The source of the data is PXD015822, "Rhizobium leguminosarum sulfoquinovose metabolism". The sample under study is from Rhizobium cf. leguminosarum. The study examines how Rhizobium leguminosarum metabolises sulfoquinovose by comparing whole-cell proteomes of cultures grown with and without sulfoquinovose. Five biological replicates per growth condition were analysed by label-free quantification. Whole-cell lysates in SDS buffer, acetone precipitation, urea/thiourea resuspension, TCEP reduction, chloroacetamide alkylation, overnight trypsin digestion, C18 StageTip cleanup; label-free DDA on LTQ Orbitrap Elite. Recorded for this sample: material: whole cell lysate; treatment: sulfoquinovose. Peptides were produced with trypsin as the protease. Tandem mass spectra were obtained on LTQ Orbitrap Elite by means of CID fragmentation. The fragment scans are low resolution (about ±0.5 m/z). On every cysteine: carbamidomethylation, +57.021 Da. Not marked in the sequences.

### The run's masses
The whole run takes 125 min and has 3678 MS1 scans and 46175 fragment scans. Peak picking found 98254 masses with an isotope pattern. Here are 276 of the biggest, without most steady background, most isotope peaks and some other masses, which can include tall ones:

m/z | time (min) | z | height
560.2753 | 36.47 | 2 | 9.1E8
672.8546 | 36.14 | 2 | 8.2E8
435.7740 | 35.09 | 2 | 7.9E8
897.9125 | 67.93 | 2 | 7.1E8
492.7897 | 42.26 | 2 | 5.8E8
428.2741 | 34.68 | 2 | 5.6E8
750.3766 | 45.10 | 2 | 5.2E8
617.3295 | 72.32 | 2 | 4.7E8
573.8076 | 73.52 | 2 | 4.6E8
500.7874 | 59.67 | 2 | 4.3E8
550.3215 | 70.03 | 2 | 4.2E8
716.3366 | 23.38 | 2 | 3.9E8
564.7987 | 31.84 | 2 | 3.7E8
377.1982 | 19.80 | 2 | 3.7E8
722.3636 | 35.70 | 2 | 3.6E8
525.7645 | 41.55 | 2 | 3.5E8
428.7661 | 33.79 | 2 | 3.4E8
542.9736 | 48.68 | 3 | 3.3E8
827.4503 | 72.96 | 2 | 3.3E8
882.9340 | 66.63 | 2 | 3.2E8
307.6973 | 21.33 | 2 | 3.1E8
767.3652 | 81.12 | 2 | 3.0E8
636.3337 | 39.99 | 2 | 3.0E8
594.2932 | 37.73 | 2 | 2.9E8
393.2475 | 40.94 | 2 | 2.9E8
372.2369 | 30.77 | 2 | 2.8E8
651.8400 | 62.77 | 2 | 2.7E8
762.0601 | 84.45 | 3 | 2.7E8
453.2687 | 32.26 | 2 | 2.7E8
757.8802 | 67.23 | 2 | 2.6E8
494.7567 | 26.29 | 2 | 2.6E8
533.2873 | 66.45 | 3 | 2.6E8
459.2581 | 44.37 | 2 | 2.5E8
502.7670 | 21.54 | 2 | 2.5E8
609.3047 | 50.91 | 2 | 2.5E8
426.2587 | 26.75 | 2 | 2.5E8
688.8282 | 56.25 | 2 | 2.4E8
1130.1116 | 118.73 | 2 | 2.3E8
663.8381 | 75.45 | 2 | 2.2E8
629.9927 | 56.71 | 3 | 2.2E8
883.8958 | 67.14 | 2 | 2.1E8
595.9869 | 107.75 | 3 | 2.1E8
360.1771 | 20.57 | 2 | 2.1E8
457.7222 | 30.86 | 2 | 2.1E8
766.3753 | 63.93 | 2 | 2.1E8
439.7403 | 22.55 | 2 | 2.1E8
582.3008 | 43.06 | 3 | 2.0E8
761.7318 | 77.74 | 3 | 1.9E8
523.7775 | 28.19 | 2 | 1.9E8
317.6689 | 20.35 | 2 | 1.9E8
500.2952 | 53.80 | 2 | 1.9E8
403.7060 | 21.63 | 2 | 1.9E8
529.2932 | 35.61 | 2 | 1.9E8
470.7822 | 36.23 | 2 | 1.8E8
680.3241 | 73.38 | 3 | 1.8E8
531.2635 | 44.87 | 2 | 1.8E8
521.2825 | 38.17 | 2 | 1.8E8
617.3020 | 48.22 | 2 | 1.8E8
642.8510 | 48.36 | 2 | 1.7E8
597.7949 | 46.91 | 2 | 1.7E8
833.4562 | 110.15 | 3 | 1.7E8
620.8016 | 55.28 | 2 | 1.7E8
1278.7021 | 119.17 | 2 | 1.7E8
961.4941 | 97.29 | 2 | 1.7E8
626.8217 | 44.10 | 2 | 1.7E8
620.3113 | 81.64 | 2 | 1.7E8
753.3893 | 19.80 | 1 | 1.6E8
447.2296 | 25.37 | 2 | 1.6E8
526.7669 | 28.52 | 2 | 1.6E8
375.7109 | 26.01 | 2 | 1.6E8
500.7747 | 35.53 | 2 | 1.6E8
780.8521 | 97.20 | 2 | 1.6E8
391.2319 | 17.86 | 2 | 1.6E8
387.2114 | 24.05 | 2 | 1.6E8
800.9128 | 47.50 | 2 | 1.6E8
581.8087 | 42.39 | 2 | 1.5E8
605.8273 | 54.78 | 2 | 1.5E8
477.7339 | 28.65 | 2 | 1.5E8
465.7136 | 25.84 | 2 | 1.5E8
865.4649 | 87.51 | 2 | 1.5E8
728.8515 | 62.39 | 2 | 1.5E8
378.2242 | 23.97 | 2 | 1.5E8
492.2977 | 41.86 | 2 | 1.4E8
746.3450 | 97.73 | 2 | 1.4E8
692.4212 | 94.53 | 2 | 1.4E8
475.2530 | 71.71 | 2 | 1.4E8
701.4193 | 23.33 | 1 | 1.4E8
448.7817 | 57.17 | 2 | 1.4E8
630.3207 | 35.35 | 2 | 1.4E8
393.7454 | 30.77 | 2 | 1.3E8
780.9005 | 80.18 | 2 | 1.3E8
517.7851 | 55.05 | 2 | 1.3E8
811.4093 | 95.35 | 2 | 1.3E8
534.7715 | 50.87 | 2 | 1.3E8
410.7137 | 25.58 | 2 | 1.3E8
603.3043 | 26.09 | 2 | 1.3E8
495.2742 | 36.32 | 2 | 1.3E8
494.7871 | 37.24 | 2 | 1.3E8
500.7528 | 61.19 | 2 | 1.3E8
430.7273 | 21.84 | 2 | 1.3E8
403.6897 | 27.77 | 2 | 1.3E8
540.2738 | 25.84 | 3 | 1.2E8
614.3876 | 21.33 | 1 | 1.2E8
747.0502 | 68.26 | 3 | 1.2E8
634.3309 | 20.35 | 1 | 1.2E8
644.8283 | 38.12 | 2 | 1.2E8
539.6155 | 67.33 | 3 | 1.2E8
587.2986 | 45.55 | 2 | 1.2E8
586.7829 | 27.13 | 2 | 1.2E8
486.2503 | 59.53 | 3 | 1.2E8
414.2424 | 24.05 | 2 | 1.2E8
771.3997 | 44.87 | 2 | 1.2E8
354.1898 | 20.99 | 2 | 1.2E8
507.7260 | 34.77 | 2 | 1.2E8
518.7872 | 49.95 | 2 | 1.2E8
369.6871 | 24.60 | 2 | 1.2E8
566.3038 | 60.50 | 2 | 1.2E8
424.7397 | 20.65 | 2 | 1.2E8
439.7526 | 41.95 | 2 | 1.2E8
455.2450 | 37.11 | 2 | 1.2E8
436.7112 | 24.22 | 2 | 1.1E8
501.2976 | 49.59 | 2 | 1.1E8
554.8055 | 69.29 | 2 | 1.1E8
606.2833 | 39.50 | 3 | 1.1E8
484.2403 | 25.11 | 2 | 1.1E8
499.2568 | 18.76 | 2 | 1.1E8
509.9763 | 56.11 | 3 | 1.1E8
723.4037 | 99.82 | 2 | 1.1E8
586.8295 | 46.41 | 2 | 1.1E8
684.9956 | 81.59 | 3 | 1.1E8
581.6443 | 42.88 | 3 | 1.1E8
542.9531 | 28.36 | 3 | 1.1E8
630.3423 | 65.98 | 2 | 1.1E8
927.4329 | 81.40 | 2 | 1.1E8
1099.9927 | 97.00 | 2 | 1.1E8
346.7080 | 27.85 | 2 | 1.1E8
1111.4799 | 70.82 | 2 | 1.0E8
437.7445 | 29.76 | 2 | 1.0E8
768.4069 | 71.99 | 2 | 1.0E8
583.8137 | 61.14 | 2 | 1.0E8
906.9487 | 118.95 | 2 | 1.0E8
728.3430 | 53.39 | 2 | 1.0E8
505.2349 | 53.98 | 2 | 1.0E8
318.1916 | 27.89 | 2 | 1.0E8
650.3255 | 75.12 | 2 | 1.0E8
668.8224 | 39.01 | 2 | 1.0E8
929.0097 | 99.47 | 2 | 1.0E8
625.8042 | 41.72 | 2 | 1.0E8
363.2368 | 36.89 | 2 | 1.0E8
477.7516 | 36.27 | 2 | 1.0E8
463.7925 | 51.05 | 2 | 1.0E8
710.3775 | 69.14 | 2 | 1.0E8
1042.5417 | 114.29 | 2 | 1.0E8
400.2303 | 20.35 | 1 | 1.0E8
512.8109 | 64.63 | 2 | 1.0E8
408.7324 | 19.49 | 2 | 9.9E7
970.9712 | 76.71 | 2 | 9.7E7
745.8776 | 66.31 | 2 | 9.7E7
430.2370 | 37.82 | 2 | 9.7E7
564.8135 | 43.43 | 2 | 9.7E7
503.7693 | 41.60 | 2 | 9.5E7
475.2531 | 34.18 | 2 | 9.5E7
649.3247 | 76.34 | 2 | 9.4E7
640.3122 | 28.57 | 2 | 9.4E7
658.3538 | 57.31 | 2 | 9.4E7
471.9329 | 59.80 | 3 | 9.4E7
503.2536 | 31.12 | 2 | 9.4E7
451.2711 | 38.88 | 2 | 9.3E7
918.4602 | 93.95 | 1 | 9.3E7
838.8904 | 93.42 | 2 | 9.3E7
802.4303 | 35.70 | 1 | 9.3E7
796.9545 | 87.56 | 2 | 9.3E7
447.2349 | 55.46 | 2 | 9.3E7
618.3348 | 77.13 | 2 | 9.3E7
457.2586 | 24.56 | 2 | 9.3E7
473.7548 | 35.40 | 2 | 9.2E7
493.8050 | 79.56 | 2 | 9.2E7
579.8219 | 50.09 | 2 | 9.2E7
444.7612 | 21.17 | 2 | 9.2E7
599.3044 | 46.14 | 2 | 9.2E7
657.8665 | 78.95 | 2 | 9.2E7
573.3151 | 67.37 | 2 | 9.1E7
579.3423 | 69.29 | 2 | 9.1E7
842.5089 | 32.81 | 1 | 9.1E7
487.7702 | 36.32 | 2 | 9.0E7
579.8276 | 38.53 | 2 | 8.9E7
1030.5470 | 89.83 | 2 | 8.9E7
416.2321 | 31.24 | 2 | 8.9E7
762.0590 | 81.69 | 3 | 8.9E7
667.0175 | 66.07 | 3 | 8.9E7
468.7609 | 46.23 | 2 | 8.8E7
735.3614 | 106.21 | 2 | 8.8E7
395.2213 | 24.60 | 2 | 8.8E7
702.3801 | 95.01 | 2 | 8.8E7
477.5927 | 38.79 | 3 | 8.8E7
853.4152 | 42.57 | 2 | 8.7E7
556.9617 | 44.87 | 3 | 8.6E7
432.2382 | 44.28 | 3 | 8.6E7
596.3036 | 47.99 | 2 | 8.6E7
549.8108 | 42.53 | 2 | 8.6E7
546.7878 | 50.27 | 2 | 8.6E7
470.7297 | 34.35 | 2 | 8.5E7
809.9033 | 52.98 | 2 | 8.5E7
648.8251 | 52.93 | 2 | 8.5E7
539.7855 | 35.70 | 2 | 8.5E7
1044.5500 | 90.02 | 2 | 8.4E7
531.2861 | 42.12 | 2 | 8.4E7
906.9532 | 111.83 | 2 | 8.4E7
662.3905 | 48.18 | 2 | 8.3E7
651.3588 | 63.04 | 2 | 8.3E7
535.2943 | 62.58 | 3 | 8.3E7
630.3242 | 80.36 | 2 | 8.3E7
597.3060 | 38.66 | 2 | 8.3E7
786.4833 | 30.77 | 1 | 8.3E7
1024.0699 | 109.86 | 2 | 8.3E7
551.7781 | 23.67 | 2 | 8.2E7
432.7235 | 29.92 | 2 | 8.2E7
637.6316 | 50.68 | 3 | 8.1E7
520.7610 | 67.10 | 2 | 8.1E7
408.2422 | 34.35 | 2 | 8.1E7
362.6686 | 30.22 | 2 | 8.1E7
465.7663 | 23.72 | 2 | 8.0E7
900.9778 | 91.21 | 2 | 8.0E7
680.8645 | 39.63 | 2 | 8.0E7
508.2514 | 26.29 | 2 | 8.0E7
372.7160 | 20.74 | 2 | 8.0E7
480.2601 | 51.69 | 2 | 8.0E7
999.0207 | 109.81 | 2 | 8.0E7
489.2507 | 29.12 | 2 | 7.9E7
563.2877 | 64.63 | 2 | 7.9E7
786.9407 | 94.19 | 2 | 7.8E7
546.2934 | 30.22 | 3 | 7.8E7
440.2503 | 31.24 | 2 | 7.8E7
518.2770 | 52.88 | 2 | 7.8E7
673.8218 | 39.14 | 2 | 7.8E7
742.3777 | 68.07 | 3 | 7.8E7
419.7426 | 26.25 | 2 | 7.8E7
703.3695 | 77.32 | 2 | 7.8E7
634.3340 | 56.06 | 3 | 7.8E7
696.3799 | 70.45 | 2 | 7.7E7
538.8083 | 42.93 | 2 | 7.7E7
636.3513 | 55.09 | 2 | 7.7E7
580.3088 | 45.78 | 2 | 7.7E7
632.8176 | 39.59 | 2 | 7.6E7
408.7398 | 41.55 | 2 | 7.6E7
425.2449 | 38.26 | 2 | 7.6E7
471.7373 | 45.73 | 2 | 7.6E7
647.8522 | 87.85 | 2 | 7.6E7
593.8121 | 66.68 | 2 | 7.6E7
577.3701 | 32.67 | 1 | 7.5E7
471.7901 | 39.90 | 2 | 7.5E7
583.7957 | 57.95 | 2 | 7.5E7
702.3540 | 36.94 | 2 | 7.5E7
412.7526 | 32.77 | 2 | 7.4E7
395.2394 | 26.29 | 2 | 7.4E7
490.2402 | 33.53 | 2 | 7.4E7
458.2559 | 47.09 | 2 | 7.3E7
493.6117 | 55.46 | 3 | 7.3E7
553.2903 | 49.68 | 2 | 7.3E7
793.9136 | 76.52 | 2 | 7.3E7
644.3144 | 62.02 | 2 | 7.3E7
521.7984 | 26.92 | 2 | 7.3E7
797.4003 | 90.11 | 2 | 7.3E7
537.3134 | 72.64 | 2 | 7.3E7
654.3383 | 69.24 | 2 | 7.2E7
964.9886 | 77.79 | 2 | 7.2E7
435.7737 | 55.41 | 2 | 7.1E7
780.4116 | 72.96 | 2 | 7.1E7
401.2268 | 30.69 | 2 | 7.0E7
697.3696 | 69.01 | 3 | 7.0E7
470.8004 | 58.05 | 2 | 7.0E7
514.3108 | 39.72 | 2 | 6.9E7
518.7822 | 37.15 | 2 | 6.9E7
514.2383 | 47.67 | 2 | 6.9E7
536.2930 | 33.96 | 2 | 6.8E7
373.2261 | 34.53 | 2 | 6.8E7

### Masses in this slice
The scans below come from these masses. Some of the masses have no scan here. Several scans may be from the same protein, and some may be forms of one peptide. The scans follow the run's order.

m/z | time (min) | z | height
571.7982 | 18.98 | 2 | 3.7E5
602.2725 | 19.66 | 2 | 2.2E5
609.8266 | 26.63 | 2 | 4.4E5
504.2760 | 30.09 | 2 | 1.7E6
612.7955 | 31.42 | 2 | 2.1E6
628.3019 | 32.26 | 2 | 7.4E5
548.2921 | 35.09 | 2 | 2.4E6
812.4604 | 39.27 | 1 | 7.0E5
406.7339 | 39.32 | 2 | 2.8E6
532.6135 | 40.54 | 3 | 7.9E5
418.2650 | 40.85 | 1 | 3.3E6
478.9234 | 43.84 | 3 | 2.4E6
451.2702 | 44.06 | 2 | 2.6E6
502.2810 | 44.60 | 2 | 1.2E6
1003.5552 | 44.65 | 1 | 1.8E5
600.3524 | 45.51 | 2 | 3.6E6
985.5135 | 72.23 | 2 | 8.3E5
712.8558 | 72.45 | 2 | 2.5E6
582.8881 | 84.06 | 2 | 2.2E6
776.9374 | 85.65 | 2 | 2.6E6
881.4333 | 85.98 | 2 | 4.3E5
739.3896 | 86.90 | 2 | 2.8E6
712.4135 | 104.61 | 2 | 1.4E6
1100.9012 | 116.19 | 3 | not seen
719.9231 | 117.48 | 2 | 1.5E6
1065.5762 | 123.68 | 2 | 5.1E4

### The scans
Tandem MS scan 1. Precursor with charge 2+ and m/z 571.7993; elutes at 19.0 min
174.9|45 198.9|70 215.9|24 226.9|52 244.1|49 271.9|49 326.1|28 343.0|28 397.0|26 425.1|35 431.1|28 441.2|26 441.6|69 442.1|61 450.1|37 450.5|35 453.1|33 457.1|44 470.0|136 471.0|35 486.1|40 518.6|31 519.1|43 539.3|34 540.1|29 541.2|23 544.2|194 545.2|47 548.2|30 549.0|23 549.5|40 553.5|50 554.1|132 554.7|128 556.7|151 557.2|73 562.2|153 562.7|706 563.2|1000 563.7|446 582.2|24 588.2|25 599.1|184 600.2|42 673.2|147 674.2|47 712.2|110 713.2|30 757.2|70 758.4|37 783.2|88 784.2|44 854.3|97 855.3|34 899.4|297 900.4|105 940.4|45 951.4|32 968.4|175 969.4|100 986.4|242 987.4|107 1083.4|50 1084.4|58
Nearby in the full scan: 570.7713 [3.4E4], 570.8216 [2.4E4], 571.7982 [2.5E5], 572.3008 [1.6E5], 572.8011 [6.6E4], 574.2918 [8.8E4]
ID: RSPEEIAANR
Conf.: 0.99
Protein: DUF1989 domain-containing protein (GUK36_11470, A0A6P0DAF6, Rhizobium leguminosarum)
Peak identities: 174.9 (y1); 226.9 (b2-NH3); 244.1 (b2); 343.0 (y3-NH3); 431.1 (y4); 442.1 (a4); 450.1 (y8^2); 453.1 (b4-NH3); 470.0 (b4); 471.0 (b4 iso1); 544.2 (y5); 545.2 (y5 iso1); 563.2 (prec-H2O^2); 582.2 (b5-NH3); 599.1 (b5); 600.2 (b5 iso1); 673.2 (y6); 674.2 (y6 iso1); 712.2 (b6); 713.2 (b6 iso1); 783.2 (b7); 854.3 (b8); 855.3 (b8 iso1); 899.4 (y8); 900.4 (y8 iso1); 940.4 (a9); 951.4 (b9-NH3); 968.4 (b9); 986.4 (y9); 987.4 (y9 iso1)

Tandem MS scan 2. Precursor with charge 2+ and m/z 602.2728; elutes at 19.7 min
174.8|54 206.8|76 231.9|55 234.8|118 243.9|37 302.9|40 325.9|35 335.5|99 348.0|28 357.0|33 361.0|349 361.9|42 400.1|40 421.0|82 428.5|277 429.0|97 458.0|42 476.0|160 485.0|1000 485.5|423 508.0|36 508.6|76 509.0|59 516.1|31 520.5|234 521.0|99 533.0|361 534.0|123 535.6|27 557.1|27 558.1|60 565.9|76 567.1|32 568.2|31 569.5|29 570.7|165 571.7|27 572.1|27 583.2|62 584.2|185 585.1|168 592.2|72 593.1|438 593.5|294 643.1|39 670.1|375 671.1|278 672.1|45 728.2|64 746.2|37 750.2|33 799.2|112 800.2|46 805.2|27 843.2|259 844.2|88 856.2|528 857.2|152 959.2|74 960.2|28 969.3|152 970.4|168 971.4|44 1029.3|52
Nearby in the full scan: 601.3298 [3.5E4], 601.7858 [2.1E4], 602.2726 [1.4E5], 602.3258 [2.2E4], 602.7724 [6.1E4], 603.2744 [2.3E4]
ID: YAIGEHGN[Deamidated]GER
Conf.: 0.50
Other candidates: YALGEHGN[Deamidated]GER - 0.50
These differ only by I and L, which have the same mass.
Protein: Mannitol dehydrogenase family protein (HLI17_30015, A0A7Y2W8K2, Rhizobium laguerreae)
Peak identities (first sequence): 174.8 (y1); 234.8 (b2); 335.5 (y6^2); 348.0 (b3); 361.0 (y3); 361.9 (y3 iso1); 400.1 (y7^2); 428.5 (y8^2); 458.0 (y4-H2O); 476.0 (y4); 485.0 (y9^2); 520.5 (y10^2); 533.0 (y5); 593.1 (prec-H2O^2); 643.1 (a6); 670.1 (y6); 728.2 (b7); 799.2 (y7); 800.2 (y7 iso1); 843.2 (b8); 844.2 (b8 iso1); 856.2 (y8); 857.2 (y8 iso1); 969.3 (y9); 1029.3 (b10)

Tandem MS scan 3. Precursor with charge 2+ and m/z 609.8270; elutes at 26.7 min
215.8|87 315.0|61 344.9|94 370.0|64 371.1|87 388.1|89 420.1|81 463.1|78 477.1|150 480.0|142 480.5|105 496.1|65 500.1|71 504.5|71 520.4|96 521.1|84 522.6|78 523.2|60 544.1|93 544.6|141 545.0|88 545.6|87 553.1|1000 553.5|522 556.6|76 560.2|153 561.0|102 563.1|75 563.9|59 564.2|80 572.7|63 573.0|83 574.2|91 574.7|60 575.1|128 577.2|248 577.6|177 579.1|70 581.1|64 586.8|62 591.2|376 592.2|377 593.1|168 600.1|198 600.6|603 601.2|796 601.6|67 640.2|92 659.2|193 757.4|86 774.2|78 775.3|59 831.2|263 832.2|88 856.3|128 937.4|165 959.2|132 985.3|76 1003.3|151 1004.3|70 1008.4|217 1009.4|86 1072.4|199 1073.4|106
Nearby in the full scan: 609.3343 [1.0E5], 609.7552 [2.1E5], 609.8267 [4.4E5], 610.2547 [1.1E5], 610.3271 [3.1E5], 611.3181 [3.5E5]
ID: LPAYDRDQLK
Conf.: 0.99
Protein: Mannitol dehydrogenase family protein (HLI17_30015, A0A7Y2W8K2, Rhizobium laguerreae)
Peak identities: 371.1 (y3-NH3); 388.1 (y3); 553.1 (y9^2); 560.2 (b5); 601.2 (prec-H2O^2); 659.2 (y5); 774.2 (y6); 831.2 (b7); 832.2 (b7 iso1); 937.4 (y7); 959.2 (b8); 1008.4 (y8); 1009.4 (y8 iso1); 1072.4 (b9); 1073.4 (b9 iso1)

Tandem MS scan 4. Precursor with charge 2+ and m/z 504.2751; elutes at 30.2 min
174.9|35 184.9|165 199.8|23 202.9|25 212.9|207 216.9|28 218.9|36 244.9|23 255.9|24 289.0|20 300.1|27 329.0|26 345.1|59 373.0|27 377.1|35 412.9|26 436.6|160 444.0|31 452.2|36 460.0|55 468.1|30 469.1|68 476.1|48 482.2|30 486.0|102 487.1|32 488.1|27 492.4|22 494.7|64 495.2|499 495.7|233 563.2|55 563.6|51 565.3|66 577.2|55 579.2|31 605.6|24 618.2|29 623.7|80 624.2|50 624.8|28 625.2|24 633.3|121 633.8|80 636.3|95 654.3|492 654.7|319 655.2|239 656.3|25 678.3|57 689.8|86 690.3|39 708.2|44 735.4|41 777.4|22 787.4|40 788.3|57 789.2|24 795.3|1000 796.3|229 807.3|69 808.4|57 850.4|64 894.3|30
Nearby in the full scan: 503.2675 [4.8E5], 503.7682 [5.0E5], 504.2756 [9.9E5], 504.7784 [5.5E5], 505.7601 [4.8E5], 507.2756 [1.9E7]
ID: IVSMTVTEK
Conf.: 0.85
Other candidates: none of these - 0.15
Protein: Mannitol dehydrogenase family protein (HLI17_30015, A0A7Y2W8K2, Rhizobium laguerreae)
Peak identities: 184.9 (a2); 212.9 (b2); 300.1 (b3); 377.1 (y3); 495.2 (prec-H2O^2); 690.3 (y6-H2O); 777.4 (y7-H2O); 795.3 (y7); 796.3 (y7 iso1)

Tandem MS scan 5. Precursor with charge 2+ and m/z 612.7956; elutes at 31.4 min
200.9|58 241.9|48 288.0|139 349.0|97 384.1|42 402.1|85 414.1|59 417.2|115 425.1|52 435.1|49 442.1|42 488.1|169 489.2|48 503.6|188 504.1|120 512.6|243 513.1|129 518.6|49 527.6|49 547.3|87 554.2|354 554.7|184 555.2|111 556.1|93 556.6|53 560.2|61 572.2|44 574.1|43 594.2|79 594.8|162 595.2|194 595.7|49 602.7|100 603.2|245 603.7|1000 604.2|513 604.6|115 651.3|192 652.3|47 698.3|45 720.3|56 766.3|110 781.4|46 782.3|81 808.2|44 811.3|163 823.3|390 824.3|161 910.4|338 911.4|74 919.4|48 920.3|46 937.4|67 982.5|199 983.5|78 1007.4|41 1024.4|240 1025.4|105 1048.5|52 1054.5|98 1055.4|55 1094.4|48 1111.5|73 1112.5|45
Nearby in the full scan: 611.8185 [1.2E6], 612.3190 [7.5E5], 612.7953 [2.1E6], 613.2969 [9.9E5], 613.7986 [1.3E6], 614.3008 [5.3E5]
ID: LSNSGDYAELR
Conf.: 0.99
Protein: DUF1989 domain-containing protein (GUK36_11470, A0A6P0DAF6, Rhizobium leguminosarum)
Peak identities: 288.0 (y2); 384.1 (b4-H2O); 402.1 (b4); 417.2 (y3); 442.1 (b5-NH3); 488.1 (y4); 489.2 (y4 iso1); 512.6 (y9^2); 547.3 (y10-H2O^2); 574.1 (b6); 603.7 (prec-H2O^2); 651.3 (y5); 652.3 (y5 iso1); 720.3 (b7-NH3); 766.3 (y6); 808.2 (b8); 823.3 (y7); 824.3 (y7 iso1); 910.4 (y8); 911.4 (y8 iso1); 919.4 (b9-H2O); 937.4 (b9); 1007.4 (y9-NH3); 1024.4 (y9); 1025.4 (y9 iso1); 1094.4 (y10-NH3); 1111.5 (y10); 1112.5 (y10 iso1)

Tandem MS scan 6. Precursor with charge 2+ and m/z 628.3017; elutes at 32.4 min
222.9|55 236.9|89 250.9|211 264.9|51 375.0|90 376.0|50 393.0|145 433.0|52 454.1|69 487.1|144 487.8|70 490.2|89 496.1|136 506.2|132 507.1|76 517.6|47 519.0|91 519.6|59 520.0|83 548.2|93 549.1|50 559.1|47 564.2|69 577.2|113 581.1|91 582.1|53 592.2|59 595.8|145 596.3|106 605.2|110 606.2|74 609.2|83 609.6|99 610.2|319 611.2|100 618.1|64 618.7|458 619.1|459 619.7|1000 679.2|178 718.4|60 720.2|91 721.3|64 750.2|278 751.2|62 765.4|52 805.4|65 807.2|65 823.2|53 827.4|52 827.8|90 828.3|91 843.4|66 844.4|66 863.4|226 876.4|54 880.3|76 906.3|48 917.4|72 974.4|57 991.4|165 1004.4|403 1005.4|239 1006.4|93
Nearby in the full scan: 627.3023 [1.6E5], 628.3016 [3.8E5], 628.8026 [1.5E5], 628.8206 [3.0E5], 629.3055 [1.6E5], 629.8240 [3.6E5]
ID: TYQIAMDGTQK
Conf.: 0.99
Protein: Mannitol dehydrogenase family protein (HLI17_30015, A0A7Y2W8K2, Rhizobium laguerreae)
Peak identities: 236.9 (a2); 264.9 (b2); 375.0 (b3-H2O); 393.0 (b3); 433.0 (y4); 496.1 (y9^2); 506.2 (b4); 548.2 (y5); 559.1 (b5-H2O); 577.2 (b5); 619.7 (prec-H2O^2); 679.2 (y6); 750.2 (y7); 751.2 (y7 iso1); 805.4 (b7-H2O); 823.2 (b7); 863.4 (y8); 880.3 (b8); 974.4 (y9-NH3); 991.4 (y9)

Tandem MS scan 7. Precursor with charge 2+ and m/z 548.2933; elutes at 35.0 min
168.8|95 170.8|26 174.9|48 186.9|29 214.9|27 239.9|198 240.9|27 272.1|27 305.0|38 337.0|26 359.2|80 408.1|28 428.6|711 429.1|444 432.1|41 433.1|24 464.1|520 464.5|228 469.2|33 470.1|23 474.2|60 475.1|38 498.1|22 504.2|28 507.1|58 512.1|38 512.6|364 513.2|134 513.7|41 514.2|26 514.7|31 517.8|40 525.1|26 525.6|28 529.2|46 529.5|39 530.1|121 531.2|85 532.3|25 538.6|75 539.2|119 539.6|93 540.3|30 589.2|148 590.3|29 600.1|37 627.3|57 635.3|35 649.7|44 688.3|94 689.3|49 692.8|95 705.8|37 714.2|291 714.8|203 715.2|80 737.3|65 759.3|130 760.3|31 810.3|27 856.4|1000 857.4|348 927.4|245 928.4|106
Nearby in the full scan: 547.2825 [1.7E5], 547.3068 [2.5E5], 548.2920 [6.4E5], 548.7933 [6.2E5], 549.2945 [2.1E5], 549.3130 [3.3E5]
ID: APAPAVDDLAR
Conf.: 0.99
Protein: DUF1989 domain-containing protein (GUK36_11470, A0A6P0DAF6, Rhizobium leguminosarum)
Peak identities: 239.9 (b3); 337.0 (b4); 359.2 (y3); 408.1 (b5); 428.6 (y8^2); 464.1 (y9^2); 474.2 (y4); 507.1 (b6); 512.6 (y10^2); 539.2 (prec-H2O^2); 589.2 (y5); 590.3 (y5 iso1); 688.3 (y6); 689.3 (y6 iso1); 737.3 (b8); 759.3 (y7); 760.3 (y7 iso1); 856.4 (y8); 857.4 (y8 iso1); 927.4 (y9); 928.4 (y9 iso1)

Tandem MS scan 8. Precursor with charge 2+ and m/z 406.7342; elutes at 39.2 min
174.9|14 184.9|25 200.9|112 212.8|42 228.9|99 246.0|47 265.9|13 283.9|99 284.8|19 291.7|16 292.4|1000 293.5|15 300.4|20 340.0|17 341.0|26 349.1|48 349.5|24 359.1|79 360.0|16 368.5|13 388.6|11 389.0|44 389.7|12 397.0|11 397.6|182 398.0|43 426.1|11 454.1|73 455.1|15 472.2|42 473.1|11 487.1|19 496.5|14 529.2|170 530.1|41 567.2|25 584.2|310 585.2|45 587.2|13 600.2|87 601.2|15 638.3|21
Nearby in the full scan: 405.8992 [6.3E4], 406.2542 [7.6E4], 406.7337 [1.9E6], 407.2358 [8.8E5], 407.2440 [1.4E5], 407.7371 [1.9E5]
ID: DPAGLLAR
Conf.: 0.95
Protein: Mannitol dehydrogenase family protein (HLI17_30015, A0A7Y2W8K2, Rhizobium laguerreae)
Peak identities: 184.9 (a2); 212.8 (b2); 246.0 (y2); 283.9 (b3); 341.0 (b4); 349.1 (y7^2); 359.1 (y3); 360.0 (y3 iso1); 397.6 (prec-H2O^2); 454.1 (b5); 472.2 (y4); 473.1 (y4 iso1); 529.2 (y5); 530.1 (y5 iso1); 567.2 (b6); 600.2 (y6); 601.2 (y6 iso1); 638.3 (b7)

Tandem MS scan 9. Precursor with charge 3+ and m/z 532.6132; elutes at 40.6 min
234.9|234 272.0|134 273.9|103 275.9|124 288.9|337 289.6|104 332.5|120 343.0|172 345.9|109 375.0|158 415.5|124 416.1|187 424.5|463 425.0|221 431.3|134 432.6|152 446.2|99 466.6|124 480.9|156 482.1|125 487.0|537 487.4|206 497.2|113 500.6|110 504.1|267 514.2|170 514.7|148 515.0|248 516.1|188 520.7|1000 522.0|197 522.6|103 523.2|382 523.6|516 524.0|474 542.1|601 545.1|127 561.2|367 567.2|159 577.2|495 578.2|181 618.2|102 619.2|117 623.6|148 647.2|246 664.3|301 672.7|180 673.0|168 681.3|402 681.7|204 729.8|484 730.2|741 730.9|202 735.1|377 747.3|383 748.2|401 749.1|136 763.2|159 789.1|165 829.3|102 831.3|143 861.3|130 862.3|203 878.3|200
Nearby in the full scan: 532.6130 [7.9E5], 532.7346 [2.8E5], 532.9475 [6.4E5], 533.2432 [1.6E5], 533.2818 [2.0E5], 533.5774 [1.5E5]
ID: HPDIVADLASPHAPR
Conf.: 0.99
Protein: Mannitol dehydrogenase family protein (HLI17_30015, A0A7Y2W8K2, Rhizobium laguerreae)
Peak identities: 234.9 (b2); 272.0 (y2); 343.0 (y3); 375.0 (b7^2); 424.5 (y8^2); 431.3 (b8^2); 466.6 (b9^2); 487.0 (y14^3); 567.2 (y11^2); 577.2 (y5); 578.2 (y5 iso1); 623.6 (y12^2); 647.2 (y6-NH3); 664.3 (y6); 681.3 (y13^2); 729.8 (y14^2); 735.1 (y7); 748.2 (b7); 749.1 (b7 iso1); 861.3 (b8)

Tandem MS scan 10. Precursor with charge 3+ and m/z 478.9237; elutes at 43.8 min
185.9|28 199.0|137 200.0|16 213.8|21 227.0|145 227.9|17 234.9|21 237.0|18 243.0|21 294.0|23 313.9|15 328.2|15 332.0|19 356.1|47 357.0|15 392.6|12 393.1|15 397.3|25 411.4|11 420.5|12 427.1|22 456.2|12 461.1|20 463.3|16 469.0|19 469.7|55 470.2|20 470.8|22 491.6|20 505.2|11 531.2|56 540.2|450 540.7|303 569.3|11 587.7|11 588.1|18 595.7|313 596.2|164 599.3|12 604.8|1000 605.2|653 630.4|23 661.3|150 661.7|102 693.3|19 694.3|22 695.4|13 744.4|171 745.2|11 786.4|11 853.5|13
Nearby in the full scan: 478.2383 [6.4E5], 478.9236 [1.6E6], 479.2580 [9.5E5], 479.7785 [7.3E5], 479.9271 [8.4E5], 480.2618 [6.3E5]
ID: LLEPAAEALAHGDK
Conf.: 0.99
Protein: Mannitol dehydrogenase family protein (HLI17_30015, A0A7Y2W8K2, Rhizobium laguerreae)
Peak identities: 199.0 (a2); 227.0 (b2); 531.2 (y11-H2O^2); 540.2 (y11^2); 595.7 (y12-H2O^2); 604.8 (y12^2); 661.3 (y13^2); 694.3 (y7-NH3)

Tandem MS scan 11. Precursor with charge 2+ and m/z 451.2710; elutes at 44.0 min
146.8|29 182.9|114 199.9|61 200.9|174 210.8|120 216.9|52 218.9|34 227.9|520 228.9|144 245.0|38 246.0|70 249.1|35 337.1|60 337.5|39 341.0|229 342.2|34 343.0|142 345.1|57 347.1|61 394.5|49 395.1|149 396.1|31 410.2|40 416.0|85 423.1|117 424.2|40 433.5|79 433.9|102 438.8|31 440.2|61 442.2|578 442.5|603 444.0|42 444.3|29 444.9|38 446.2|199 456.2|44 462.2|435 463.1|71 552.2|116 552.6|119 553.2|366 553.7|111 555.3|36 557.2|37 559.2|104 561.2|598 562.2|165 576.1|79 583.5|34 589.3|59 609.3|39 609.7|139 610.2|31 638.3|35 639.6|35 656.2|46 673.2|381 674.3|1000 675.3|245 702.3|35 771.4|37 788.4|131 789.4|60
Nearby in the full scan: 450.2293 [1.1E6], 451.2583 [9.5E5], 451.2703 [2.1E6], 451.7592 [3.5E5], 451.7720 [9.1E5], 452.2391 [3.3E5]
ID: LNLVDTVK
Conf.: 0.99
Protein: DUF1989 domain-containing protein (GUK36_11470, A0A6P0DAF6, Rhizobium leguminosarum)
Peak identities: 227.9 (b2); 246.0 (y2); 341.0 (b3); 347.1 (y3); 395.1 (y7^2); 440.2 (b4); 442.5 (prec-H2O^2); 462.2 (y4); 463.1 (y4 iso1); 555.3 (b5); 561.2 (y5); 562.2 (y5 iso1); 638.3 (b6-H2O); 656.2 (b6); 674.3 (y6); 675.3 (y6 iso1); 771.4 (y7-NH3); 788.4 (y7); 789.4 (y7 iso1)

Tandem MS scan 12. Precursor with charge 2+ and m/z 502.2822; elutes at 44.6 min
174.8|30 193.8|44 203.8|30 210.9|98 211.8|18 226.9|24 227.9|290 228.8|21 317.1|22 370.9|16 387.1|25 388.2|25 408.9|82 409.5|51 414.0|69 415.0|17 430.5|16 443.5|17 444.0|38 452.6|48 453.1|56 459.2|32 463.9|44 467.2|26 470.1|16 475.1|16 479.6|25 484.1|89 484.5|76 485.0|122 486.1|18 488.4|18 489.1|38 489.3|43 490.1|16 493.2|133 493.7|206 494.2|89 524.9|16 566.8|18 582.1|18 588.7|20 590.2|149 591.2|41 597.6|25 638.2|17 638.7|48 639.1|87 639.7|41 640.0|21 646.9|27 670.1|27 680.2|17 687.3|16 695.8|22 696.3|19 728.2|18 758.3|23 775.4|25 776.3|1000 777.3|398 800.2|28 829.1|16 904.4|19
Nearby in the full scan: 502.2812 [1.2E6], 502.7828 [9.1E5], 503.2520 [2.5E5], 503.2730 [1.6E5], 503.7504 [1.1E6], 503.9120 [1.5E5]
ID: VQWTTALGK
Conf.: 0.95
Protein: DUF1989 domain-containing protein (GUK36_11470, A0A6P0DAF6, Rhizobium leguminosarum)
Peak identities: 203.8 (y2); 210.9 (b2-NH3); 227.9 (b2); 317.1 (y3); 388.2 (y4); 414.0 (b3); 415.0 (b3 iso1); 452.6 (y8^2); 489.3 (y5); 493.2 (prec-H2O^2); 590.2 (y6); 591.2 (y6 iso1); 670.1 (b6-NH3); 758.3 (y7-H2O); 776.3 (y7); 777.3 (y7 iso1); 800.2 (b7)

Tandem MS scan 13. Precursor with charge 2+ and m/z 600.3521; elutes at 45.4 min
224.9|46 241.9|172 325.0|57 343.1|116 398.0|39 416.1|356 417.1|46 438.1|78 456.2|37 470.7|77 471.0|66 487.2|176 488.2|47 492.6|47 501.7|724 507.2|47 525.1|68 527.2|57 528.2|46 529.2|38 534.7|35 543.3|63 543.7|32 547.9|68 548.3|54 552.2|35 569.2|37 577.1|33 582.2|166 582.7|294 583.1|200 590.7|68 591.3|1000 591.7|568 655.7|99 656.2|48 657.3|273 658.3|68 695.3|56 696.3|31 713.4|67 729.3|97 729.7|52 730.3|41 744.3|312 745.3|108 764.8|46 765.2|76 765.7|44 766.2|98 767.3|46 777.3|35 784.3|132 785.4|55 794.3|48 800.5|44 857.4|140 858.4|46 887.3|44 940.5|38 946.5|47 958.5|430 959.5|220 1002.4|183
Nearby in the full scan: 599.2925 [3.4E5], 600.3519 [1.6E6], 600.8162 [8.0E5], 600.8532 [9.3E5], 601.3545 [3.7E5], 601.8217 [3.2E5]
ID: LQTLSGLAPTAK
Conf.: 0.99
Protein: Mannitol dehydrogenase family protein (HLI17_30015, A0A7Y2W8K2, Rhizobium laguerreae)
Peak identities: 241.9 (b2); 325.0 (b3-H2O); 343.1 (b3); 398.0 (y4-H2O); 416.1 (y4); 417.1 (y4 iso1); 438.1 (b4-H2O); 456.2 (b4); 487.2 (y5); 488.2 (y5 iso1); 525.1 (b5-H2O); 543.3 (b5); 543.7 (y11^2); 582.2 (b6-H2O); 583.1 (b6-NH3); 591.3 (prec-H2O^2); 657.3 (y7); 658.3 (y7 iso1); 695.3 (b7-H2O); 713.4 (b7); 744.3 (y8); 745.3 (y8 iso1); 784.3 (b8); 785.4 (b8 iso1); 857.4 (y9); 858.4 (y9 iso1); 940.5 (y10-H2O); 958.5 (y10); 959.5 (y10 iso1)

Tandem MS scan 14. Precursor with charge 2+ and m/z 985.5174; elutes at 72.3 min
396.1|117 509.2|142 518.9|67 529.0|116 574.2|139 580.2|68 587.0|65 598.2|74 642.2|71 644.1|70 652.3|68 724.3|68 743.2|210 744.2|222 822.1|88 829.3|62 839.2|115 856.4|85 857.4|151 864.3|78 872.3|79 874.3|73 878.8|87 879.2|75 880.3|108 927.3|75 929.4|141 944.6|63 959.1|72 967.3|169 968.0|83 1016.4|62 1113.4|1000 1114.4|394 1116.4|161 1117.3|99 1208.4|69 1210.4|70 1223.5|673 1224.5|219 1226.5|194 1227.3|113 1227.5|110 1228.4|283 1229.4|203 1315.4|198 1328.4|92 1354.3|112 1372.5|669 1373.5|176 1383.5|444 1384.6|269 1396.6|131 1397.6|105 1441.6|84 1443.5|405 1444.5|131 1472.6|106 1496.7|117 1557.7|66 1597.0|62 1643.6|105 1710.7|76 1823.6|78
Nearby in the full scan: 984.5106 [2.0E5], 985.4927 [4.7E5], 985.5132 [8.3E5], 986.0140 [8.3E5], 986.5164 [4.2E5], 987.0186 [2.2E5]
ID: NVLSIAGSDPSGGAGIQADLK
Conf.: 0.90
Protein: hydroxymethylpyrimidine kinase (A4U53_00395, A0A179BVD4, Rhizobium leguminosarum)
Peak identities: 396.1 (b4-H2O); 509.2 (b5-H2O); 574.2 (y5); 580.2 (b6-H2O); 598.2 (b6); 724.3 (b8-H2O); 744.2 (y7); 822.1 (y18^2); 829.3 (a9); 839.2 (b9-H2O); 857.4 (b9); 872.3 (y9); 878.8 (y19^2); 929.4 (y10); 1016.4 (y11); 1113.4 (y12); 1114.4 (y12 iso1); 1208.4 (b14-H2O); 1210.4 (y13-H2O); 1226.5 (b14); 1227.3 (b14 iso1); 1228.4 (y13); 1229.4 (y13 iso1); 1315.4 (y14); 1372.5 (y15); 1373.5 (y15 iso1); 1396.6 (b16); 1397.6 (b16 iso1); 1443.5 (y16); 1444.5 (y16 iso1); 1496.7 (a17); 1643.6 (y18); 1710.7 (b19); 1823.6 (b20)

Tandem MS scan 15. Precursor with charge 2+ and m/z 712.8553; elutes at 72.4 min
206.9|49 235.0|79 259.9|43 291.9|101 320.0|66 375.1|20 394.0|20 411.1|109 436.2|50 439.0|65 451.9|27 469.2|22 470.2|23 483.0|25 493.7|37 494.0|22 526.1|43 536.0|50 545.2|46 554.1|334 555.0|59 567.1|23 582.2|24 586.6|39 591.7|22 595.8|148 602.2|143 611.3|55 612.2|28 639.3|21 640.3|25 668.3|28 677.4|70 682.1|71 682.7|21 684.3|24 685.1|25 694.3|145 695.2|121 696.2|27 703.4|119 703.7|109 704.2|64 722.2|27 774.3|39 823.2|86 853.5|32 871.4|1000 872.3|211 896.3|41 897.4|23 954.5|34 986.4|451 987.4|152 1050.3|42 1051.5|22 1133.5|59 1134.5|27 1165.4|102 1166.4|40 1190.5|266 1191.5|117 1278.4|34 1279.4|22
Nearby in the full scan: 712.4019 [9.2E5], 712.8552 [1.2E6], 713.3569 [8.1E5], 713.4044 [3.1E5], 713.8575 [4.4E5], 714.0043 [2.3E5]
ID: AYGFDPATGGLDLK
Conf.: 0.99
Protein: Mannitol dehydrogenase family protein (HLI17_30015, A0A7Y2W8K2, Rhizobium laguerreae)
Peak identities: 235.0 (b2); 259.9 (y2); 291.9 (b3); 375.1 (y3); 411.1 (a4); 436.2 (y9^2); 439.0 (b4); 470.2 (y4-H2O); 493.7 (y10^2); 526.1 (a5); 536.0 (b5-H2O); 545.2 (y5); 554.1 (b5); 555.0 (b5 iso1); 567.1 (y11^2); 595.8 (y12^2); 602.2 (y6); 694.3 (a7); 703.4 (y7); 703.7 (prec-H2O^2); 722.2 (b7); 774.3 (y8); 823.2 (b8); 871.4 (y9); 872.3 (y9 iso1); 986.4 (y10); 987.4 (y10 iso1); 1050.3 (b11); 1051.5 (b11 iso1); 1133.5 (y11); 1134.5 (y11 iso1); 1165.4 (b12); 1166.4 (b12 iso1); 1190.5 (y12); 1191.5 (y12 iso1); 1278.4 (b13); 1279.4 (b13 iso1)

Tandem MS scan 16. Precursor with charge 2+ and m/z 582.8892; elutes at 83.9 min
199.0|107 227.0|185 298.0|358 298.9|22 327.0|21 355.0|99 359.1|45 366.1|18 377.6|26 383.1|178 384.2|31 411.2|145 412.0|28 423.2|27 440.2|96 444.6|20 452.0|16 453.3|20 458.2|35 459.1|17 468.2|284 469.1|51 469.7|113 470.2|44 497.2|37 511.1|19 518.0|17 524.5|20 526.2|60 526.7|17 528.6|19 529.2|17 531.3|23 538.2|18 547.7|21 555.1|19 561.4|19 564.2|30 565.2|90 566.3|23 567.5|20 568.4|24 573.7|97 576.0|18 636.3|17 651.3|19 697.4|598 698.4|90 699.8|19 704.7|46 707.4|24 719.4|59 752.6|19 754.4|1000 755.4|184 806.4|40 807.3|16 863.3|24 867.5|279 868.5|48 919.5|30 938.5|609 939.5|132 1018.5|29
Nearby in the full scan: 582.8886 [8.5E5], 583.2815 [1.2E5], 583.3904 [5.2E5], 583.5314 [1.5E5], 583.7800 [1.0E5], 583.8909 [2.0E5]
ID: LLALGPAAVLVK
Conf.: 0.99
Protein: hydroxymethylpyrimidine kinase (A4U53_00395, A0A179BVD4, Rhizobium leguminosarum)
Peak identities: 199.0 (a2); 227.0 (b2); 298.0 (b3); 359.1 (y3); 377.6 (y8^2); 383.1 (a4); 411.2 (b4); 440.2 (a5 or y4-H2O); 458.2 (y4); 468.2 (b5); 469.1 (b5 iso1); 469.7 (y10^2); 526.2 (y11^2); 565.2 (b6); 566.3 (b6 iso1); 573.7 (prec-H2O^2); 697.4 (y7); 698.4 (y7 iso1); 707.4 (b8); 754.4 (y8); 755.4 (y8 iso1); 806.4 (b9); 807.3 (b9 iso1); 867.5 (y9); 868.5 (y9 iso1); 919.5 (b10); 938.5 (y10); 939.5 (y10 iso1); 1018.5 (b11)

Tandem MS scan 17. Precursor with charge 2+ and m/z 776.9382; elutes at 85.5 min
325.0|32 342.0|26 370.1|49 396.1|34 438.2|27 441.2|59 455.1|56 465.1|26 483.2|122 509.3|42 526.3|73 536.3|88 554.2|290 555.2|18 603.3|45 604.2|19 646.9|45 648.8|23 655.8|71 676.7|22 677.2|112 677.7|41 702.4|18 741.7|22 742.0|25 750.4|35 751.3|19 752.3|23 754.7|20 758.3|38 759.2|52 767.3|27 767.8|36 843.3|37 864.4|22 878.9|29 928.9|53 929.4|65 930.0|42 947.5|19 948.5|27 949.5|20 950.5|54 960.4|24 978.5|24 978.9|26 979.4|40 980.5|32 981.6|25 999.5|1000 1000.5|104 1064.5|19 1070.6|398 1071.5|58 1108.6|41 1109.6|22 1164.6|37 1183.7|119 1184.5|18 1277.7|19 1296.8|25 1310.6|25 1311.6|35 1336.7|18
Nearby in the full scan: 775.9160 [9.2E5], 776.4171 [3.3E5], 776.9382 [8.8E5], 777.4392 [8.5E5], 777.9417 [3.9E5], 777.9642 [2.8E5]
ID: GGAALLAPEAVDVLTR
Conf.: 0.99
Protein: hydroxymethylpyrimidine kinase (A4U53_00395, A0A179BVD4, Rhizobium leguminosarum)
Peak identities: 370.1 (b5); 465.1 (b6-H2O); 483.2 (b6); 526.3 (a7); 536.3 (b7-H2O); 554.2 (b7); 555.2 (b7 iso1); 603.3 (y5); 604.2 (y5 iso1); 648.8 (y12^2); 702.4 (y6); 950.5 (b11); 999.5 (y9); 1000.5 (y9 iso1); 1070.6 (y10); 1071.5 (y10 iso1); 1164.6 (b13); 1183.7 (y11); 1277.7 (b14); 1296.8 (y12)

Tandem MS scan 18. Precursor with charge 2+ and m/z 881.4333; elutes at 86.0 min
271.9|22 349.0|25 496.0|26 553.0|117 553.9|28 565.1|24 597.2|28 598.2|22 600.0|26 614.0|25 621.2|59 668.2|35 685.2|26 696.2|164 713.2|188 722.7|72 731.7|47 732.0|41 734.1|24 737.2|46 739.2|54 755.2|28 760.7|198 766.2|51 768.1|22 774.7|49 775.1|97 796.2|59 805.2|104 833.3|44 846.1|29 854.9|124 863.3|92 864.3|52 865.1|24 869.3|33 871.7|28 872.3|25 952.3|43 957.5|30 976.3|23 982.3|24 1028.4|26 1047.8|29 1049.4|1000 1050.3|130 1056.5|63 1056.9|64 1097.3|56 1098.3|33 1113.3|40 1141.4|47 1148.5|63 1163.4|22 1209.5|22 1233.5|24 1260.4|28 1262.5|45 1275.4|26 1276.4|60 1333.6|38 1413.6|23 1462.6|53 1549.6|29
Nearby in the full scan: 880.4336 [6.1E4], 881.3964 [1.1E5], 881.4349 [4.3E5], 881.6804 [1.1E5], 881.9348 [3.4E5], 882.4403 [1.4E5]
ID: WIEANVPFPSTMVDR
Conf.: 0.99
Protein: Mannitol dehydrogenase family protein (HLI17_30015, A0A7Y2W8K2, Rhizobium laguerreae)
Peak identities: 597.2 (b5-NH3); 614.0 (b5); 621.2 (y5); 685.2 (a6); 696.2 (b6-NH3); 713.2 (b6); 731.7 (y13^2); 805.2 (y7); 872.3 (prec-H2O^2); 952.3 (y8); 957.5 (b8); 1049.4 (y9); 1050.3 (y9 iso1); 1141.4 (b10); 1148.5 (y10); 1262.5 (y11); 1333.6 (y12); 1462.6 (y13)

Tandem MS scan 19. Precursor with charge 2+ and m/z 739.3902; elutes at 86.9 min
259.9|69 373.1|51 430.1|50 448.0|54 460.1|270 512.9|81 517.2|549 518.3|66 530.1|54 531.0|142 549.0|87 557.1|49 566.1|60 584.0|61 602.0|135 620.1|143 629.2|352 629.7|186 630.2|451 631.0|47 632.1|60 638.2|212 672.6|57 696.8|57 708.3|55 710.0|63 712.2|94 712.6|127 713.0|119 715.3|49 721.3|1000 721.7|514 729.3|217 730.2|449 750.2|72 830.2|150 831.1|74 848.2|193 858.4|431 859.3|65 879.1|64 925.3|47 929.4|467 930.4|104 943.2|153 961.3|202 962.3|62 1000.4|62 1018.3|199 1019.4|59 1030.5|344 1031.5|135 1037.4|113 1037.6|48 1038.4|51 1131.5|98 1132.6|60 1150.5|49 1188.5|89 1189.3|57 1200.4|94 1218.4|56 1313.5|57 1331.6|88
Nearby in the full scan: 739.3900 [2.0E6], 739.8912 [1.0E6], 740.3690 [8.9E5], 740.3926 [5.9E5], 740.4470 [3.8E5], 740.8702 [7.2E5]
ID: DSSGTTAEVIGSILK
Conf.: 0.99
Protein: Mannitol dehydrogenase family protein (HLI17_30015, A0A7Y2W8K2, Rhizobium laguerreae)
Peak identities: 259.9 (y2); 373.1 (y3); 430.1 (b5-H2O); 448.0 (b5); 460.1 (y4); 517.2 (y5); 518.3 (y5 iso1); 531.0 (b6-H2O); 549.0 (b6); 566.1 (y11^2); 602.0 (b7-H2O); 620.1 (b7); 629.2 (y13-H2O^2); 630.2 (y6); 631.0 (y6 iso1); 638.2 (y13^2); 712.2 (y7-NH3); 729.3 (y7); 730.2 (prec-H2O^2); 830.2 (b9-H2O); 831.1 (b9-H2O iso1); 848.2 (b9); 858.4 (y8); 859.3 (y8 iso1); 929.4 (y9); 930.4 (y9 iso1); 943.2 (b10-H2O); 961.3 (b10); 962.3 (b10 iso1); 1000.4 (b11-H2O); 1018.3 (b11); 1019.4 (b11 iso1); 1030.5 (y10); 1031.5 (y10 iso1); 1131.5 (y11); 1132.6 (y11 iso1); 1188.5 (y12); 1189.3 (y12 iso1); 1200.4 (b13-H2O); 1218.4 (b13); 1313.5 (b14-H2O); 1331.6 (b14)

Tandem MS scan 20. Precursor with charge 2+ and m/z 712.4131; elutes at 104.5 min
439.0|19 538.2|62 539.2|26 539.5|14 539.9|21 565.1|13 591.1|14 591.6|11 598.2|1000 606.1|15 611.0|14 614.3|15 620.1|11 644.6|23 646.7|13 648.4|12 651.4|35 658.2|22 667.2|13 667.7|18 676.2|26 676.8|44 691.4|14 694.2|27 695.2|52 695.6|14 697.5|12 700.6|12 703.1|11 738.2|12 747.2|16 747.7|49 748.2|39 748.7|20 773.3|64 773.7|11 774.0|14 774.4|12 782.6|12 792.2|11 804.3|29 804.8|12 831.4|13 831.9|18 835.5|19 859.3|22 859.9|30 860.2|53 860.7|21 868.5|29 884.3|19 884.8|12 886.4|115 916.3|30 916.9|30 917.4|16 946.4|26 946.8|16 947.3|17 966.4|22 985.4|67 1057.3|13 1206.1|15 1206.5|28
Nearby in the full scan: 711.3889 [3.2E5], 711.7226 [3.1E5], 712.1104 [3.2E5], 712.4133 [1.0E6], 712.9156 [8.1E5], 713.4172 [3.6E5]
ID: DIPIVIDPVMIAK
Conf.: 0.99
Protein: hydroxymethylpyrimidine kinase (A4U53_00395, A0A179BVD4, Rhizobium leguminosarum)
Peak identities: 538.2 (b5); 539.2 (b5 iso1); 598.2 (y11^2); 651.4 (b6); 658.2 (y6); 748.2 (b7-H2O); 773.3 (y7); 868.5 (y8-H2O); 886.4 (y8); 985.4 (y9); 1206.5 (b11)

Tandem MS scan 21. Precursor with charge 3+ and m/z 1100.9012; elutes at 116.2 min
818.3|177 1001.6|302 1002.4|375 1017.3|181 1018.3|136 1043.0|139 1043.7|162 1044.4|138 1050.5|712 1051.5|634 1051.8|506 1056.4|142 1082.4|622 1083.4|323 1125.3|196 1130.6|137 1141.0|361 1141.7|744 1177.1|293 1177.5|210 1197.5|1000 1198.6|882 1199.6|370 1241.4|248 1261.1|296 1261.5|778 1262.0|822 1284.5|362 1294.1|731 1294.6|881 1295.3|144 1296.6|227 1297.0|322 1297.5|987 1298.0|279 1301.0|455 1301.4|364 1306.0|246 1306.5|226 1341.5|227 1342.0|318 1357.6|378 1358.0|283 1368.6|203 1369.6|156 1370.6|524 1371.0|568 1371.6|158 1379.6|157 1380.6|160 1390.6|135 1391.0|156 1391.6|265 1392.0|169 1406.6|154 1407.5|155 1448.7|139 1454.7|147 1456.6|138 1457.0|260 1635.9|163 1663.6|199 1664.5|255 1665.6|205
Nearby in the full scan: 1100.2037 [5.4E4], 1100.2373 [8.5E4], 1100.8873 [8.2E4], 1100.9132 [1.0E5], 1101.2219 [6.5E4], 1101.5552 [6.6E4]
ID: unassigned

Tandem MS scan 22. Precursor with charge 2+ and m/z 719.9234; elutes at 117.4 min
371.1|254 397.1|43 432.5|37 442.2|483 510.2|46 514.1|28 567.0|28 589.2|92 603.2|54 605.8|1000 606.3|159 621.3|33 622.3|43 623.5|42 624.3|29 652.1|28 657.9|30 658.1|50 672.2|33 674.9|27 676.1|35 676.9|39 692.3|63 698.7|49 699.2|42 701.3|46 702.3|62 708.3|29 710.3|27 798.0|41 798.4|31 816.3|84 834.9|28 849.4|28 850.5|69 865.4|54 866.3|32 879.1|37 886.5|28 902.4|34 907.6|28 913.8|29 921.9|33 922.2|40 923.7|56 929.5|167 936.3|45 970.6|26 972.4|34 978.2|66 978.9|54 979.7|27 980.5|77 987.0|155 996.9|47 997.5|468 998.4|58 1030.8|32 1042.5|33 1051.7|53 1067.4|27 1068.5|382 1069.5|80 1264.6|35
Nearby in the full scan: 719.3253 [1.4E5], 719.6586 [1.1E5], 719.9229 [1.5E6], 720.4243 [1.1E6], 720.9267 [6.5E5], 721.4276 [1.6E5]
ID: DIPAILNLFAPVR
Conf.: 0.99
Protein: DUF1989 domain-containing protein (GUK36_11470, A0A6P0DAF6, Rhizobium leguminosarum)
Peak identities: 371.1 (y3); 397.1 (b4); 442.2 (y4); 510.2 (b5); 589.2 (y5); 605.8 (y11^2); 702.3 (y6); 798.4 (y7-H2O); 816.3 (y7); 850.5 (b8); 929.5 (y8); 980.5 (b9-NH3); 997.5 (b9); 998.4 (b9 iso1); 1042.5 (y9); 1068.5 (b10); 1069.5 (b10 iso1); 1264.6 (b12)

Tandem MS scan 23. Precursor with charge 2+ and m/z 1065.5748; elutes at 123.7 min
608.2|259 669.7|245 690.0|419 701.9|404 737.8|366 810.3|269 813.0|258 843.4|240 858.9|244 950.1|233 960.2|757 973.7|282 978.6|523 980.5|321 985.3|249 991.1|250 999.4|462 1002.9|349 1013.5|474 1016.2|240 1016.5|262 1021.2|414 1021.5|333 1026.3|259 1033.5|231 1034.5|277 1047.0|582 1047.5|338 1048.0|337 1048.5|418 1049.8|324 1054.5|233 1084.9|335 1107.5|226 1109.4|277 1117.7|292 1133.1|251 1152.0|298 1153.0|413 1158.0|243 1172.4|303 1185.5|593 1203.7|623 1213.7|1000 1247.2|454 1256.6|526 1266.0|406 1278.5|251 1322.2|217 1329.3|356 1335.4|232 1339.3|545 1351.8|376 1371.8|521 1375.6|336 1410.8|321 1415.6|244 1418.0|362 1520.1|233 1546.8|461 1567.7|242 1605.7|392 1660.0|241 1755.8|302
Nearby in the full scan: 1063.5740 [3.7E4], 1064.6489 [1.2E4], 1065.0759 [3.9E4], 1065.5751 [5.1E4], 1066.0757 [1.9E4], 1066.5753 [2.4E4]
ID: none found

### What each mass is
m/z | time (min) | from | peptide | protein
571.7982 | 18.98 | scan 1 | RSPEEIAANR | DUF1989 domain-containing protein (A0A6P0DAF6)
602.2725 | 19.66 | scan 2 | YAIGEHGN[Deamidated]GER (I or L uncertain) | Mannitol dehydrogenase family protein (A0A7Y2W8K2)
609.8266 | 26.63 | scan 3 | LPAYDRDQLK | Mannitol dehydrogenase family protein (A0A7Y2W8K2)
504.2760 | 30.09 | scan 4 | IVSMTVTEK | Mannitol dehydrogenase family protein (A0A7Y2W8K2)
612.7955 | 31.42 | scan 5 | LSNSGDYAELR | DUF1989 domain-containing protein (A0A6P0DAF6)
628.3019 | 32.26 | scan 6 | TYQIAMDGTQK | Mannitol dehydrogenase family protein (A0A7Y2W8K2)
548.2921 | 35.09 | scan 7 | APAPAVDDLAR | DUF1989 domain-containing protein (A0A6P0DAF6)
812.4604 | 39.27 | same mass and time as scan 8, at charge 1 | DPAGLLAR | Mannitol dehydrogenase family protein (A0A7Y2W8K2)
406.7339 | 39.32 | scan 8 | DPAGLLAR | Mannitol dehydrogenase family protein (A0A7Y2W8K2)
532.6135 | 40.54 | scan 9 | HPDIVADLASPHAPR | Mannitol dehydrogenase family protein (A0A7Y2W8K2)
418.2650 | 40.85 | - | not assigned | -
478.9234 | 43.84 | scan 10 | LLEPAAEALAHGDK | Mannitol dehydrogenase family protein (A0A7Y2W8K2)
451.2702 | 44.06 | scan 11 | LNLVDTVK | DUF1989 domain-containing protein (A0A6P0DAF6)
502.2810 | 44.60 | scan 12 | VQWTTALGK | DUF1989 domain-containing protein (A0A6P0DAF6)
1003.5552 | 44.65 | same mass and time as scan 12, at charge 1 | VQWTTALGK | DUF1989 domain-containing protein (A0A6P0DAF6)
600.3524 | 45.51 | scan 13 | LQTLSGLAPTAK | Mannitol dehydrogenase family protein (A0A7Y2W8K2)
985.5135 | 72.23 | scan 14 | NVLSIAGSDPSGGAGIQADLK | hydroxymethylpyrimidine kinase (A0A179BVD4)
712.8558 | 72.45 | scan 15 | AYGFDPATGGLDLK | Mannitol dehydrogenase family protein (A0A7Y2W8K2)
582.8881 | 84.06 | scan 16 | LLALGPAAVLVK | hydroxymethylpyrimidine kinase (A0A179BVD4)
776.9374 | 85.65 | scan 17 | GGAALLAPEAVDVLTR | hydroxymethylpyrimidine kinase (A0A179BVD4)
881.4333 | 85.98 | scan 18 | WIEANVPFPSTMVDR | Mannitol dehydrogenase family protein (A0A7Y2W8K2)
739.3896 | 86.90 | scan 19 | DSSGTTAEVIGSILK | Mannitol dehydrogenase family protein (A0A7Y2W8K2)
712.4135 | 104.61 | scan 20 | DIPIVIDPVMIAK | hydroxymethylpyrimidine kinase (A0A179BVD4)
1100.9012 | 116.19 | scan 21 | not assigned | -
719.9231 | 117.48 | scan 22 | DIPAILNLFAPVR | DUF1989 domain-containing protein (A0A6P0DAF6)
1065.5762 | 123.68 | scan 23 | not assigned | -

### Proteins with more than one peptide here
- Scans 1, 5, 7, 11, 12 and 22: 6 peptides of DUF1989 domain-containing protein (GUK36_11470, A0A6P0DAF6, Rhizobium leguminosarum). These scans cover residues 6-15, 96-112, 176-188, 201-211 and 245-255 of its 273 residues.
- Scans 2, 3, 4, 6, 8, 9, 10, 13, 15, 18 and 19: 11 peptides of Mannitol dehydrogenase family protein (HLI17_30015, A0A7Y2W8K2, Rhizobium laguerreae). These scans cover residues 5-26, 86-100, 107-114, 122-159, 213-227, 367-377, 382-395 and 409-419 of its 485 residues.
- Scans 14, 16, 17 and 20: 4 peptides of hydroxymethylpyrimidine kinase (A4U53_00395, A0A179BVD4, Rhizobium leguminosarum). These scans cover residues 4-24, 98-126 and 164-175 of its 269 residues.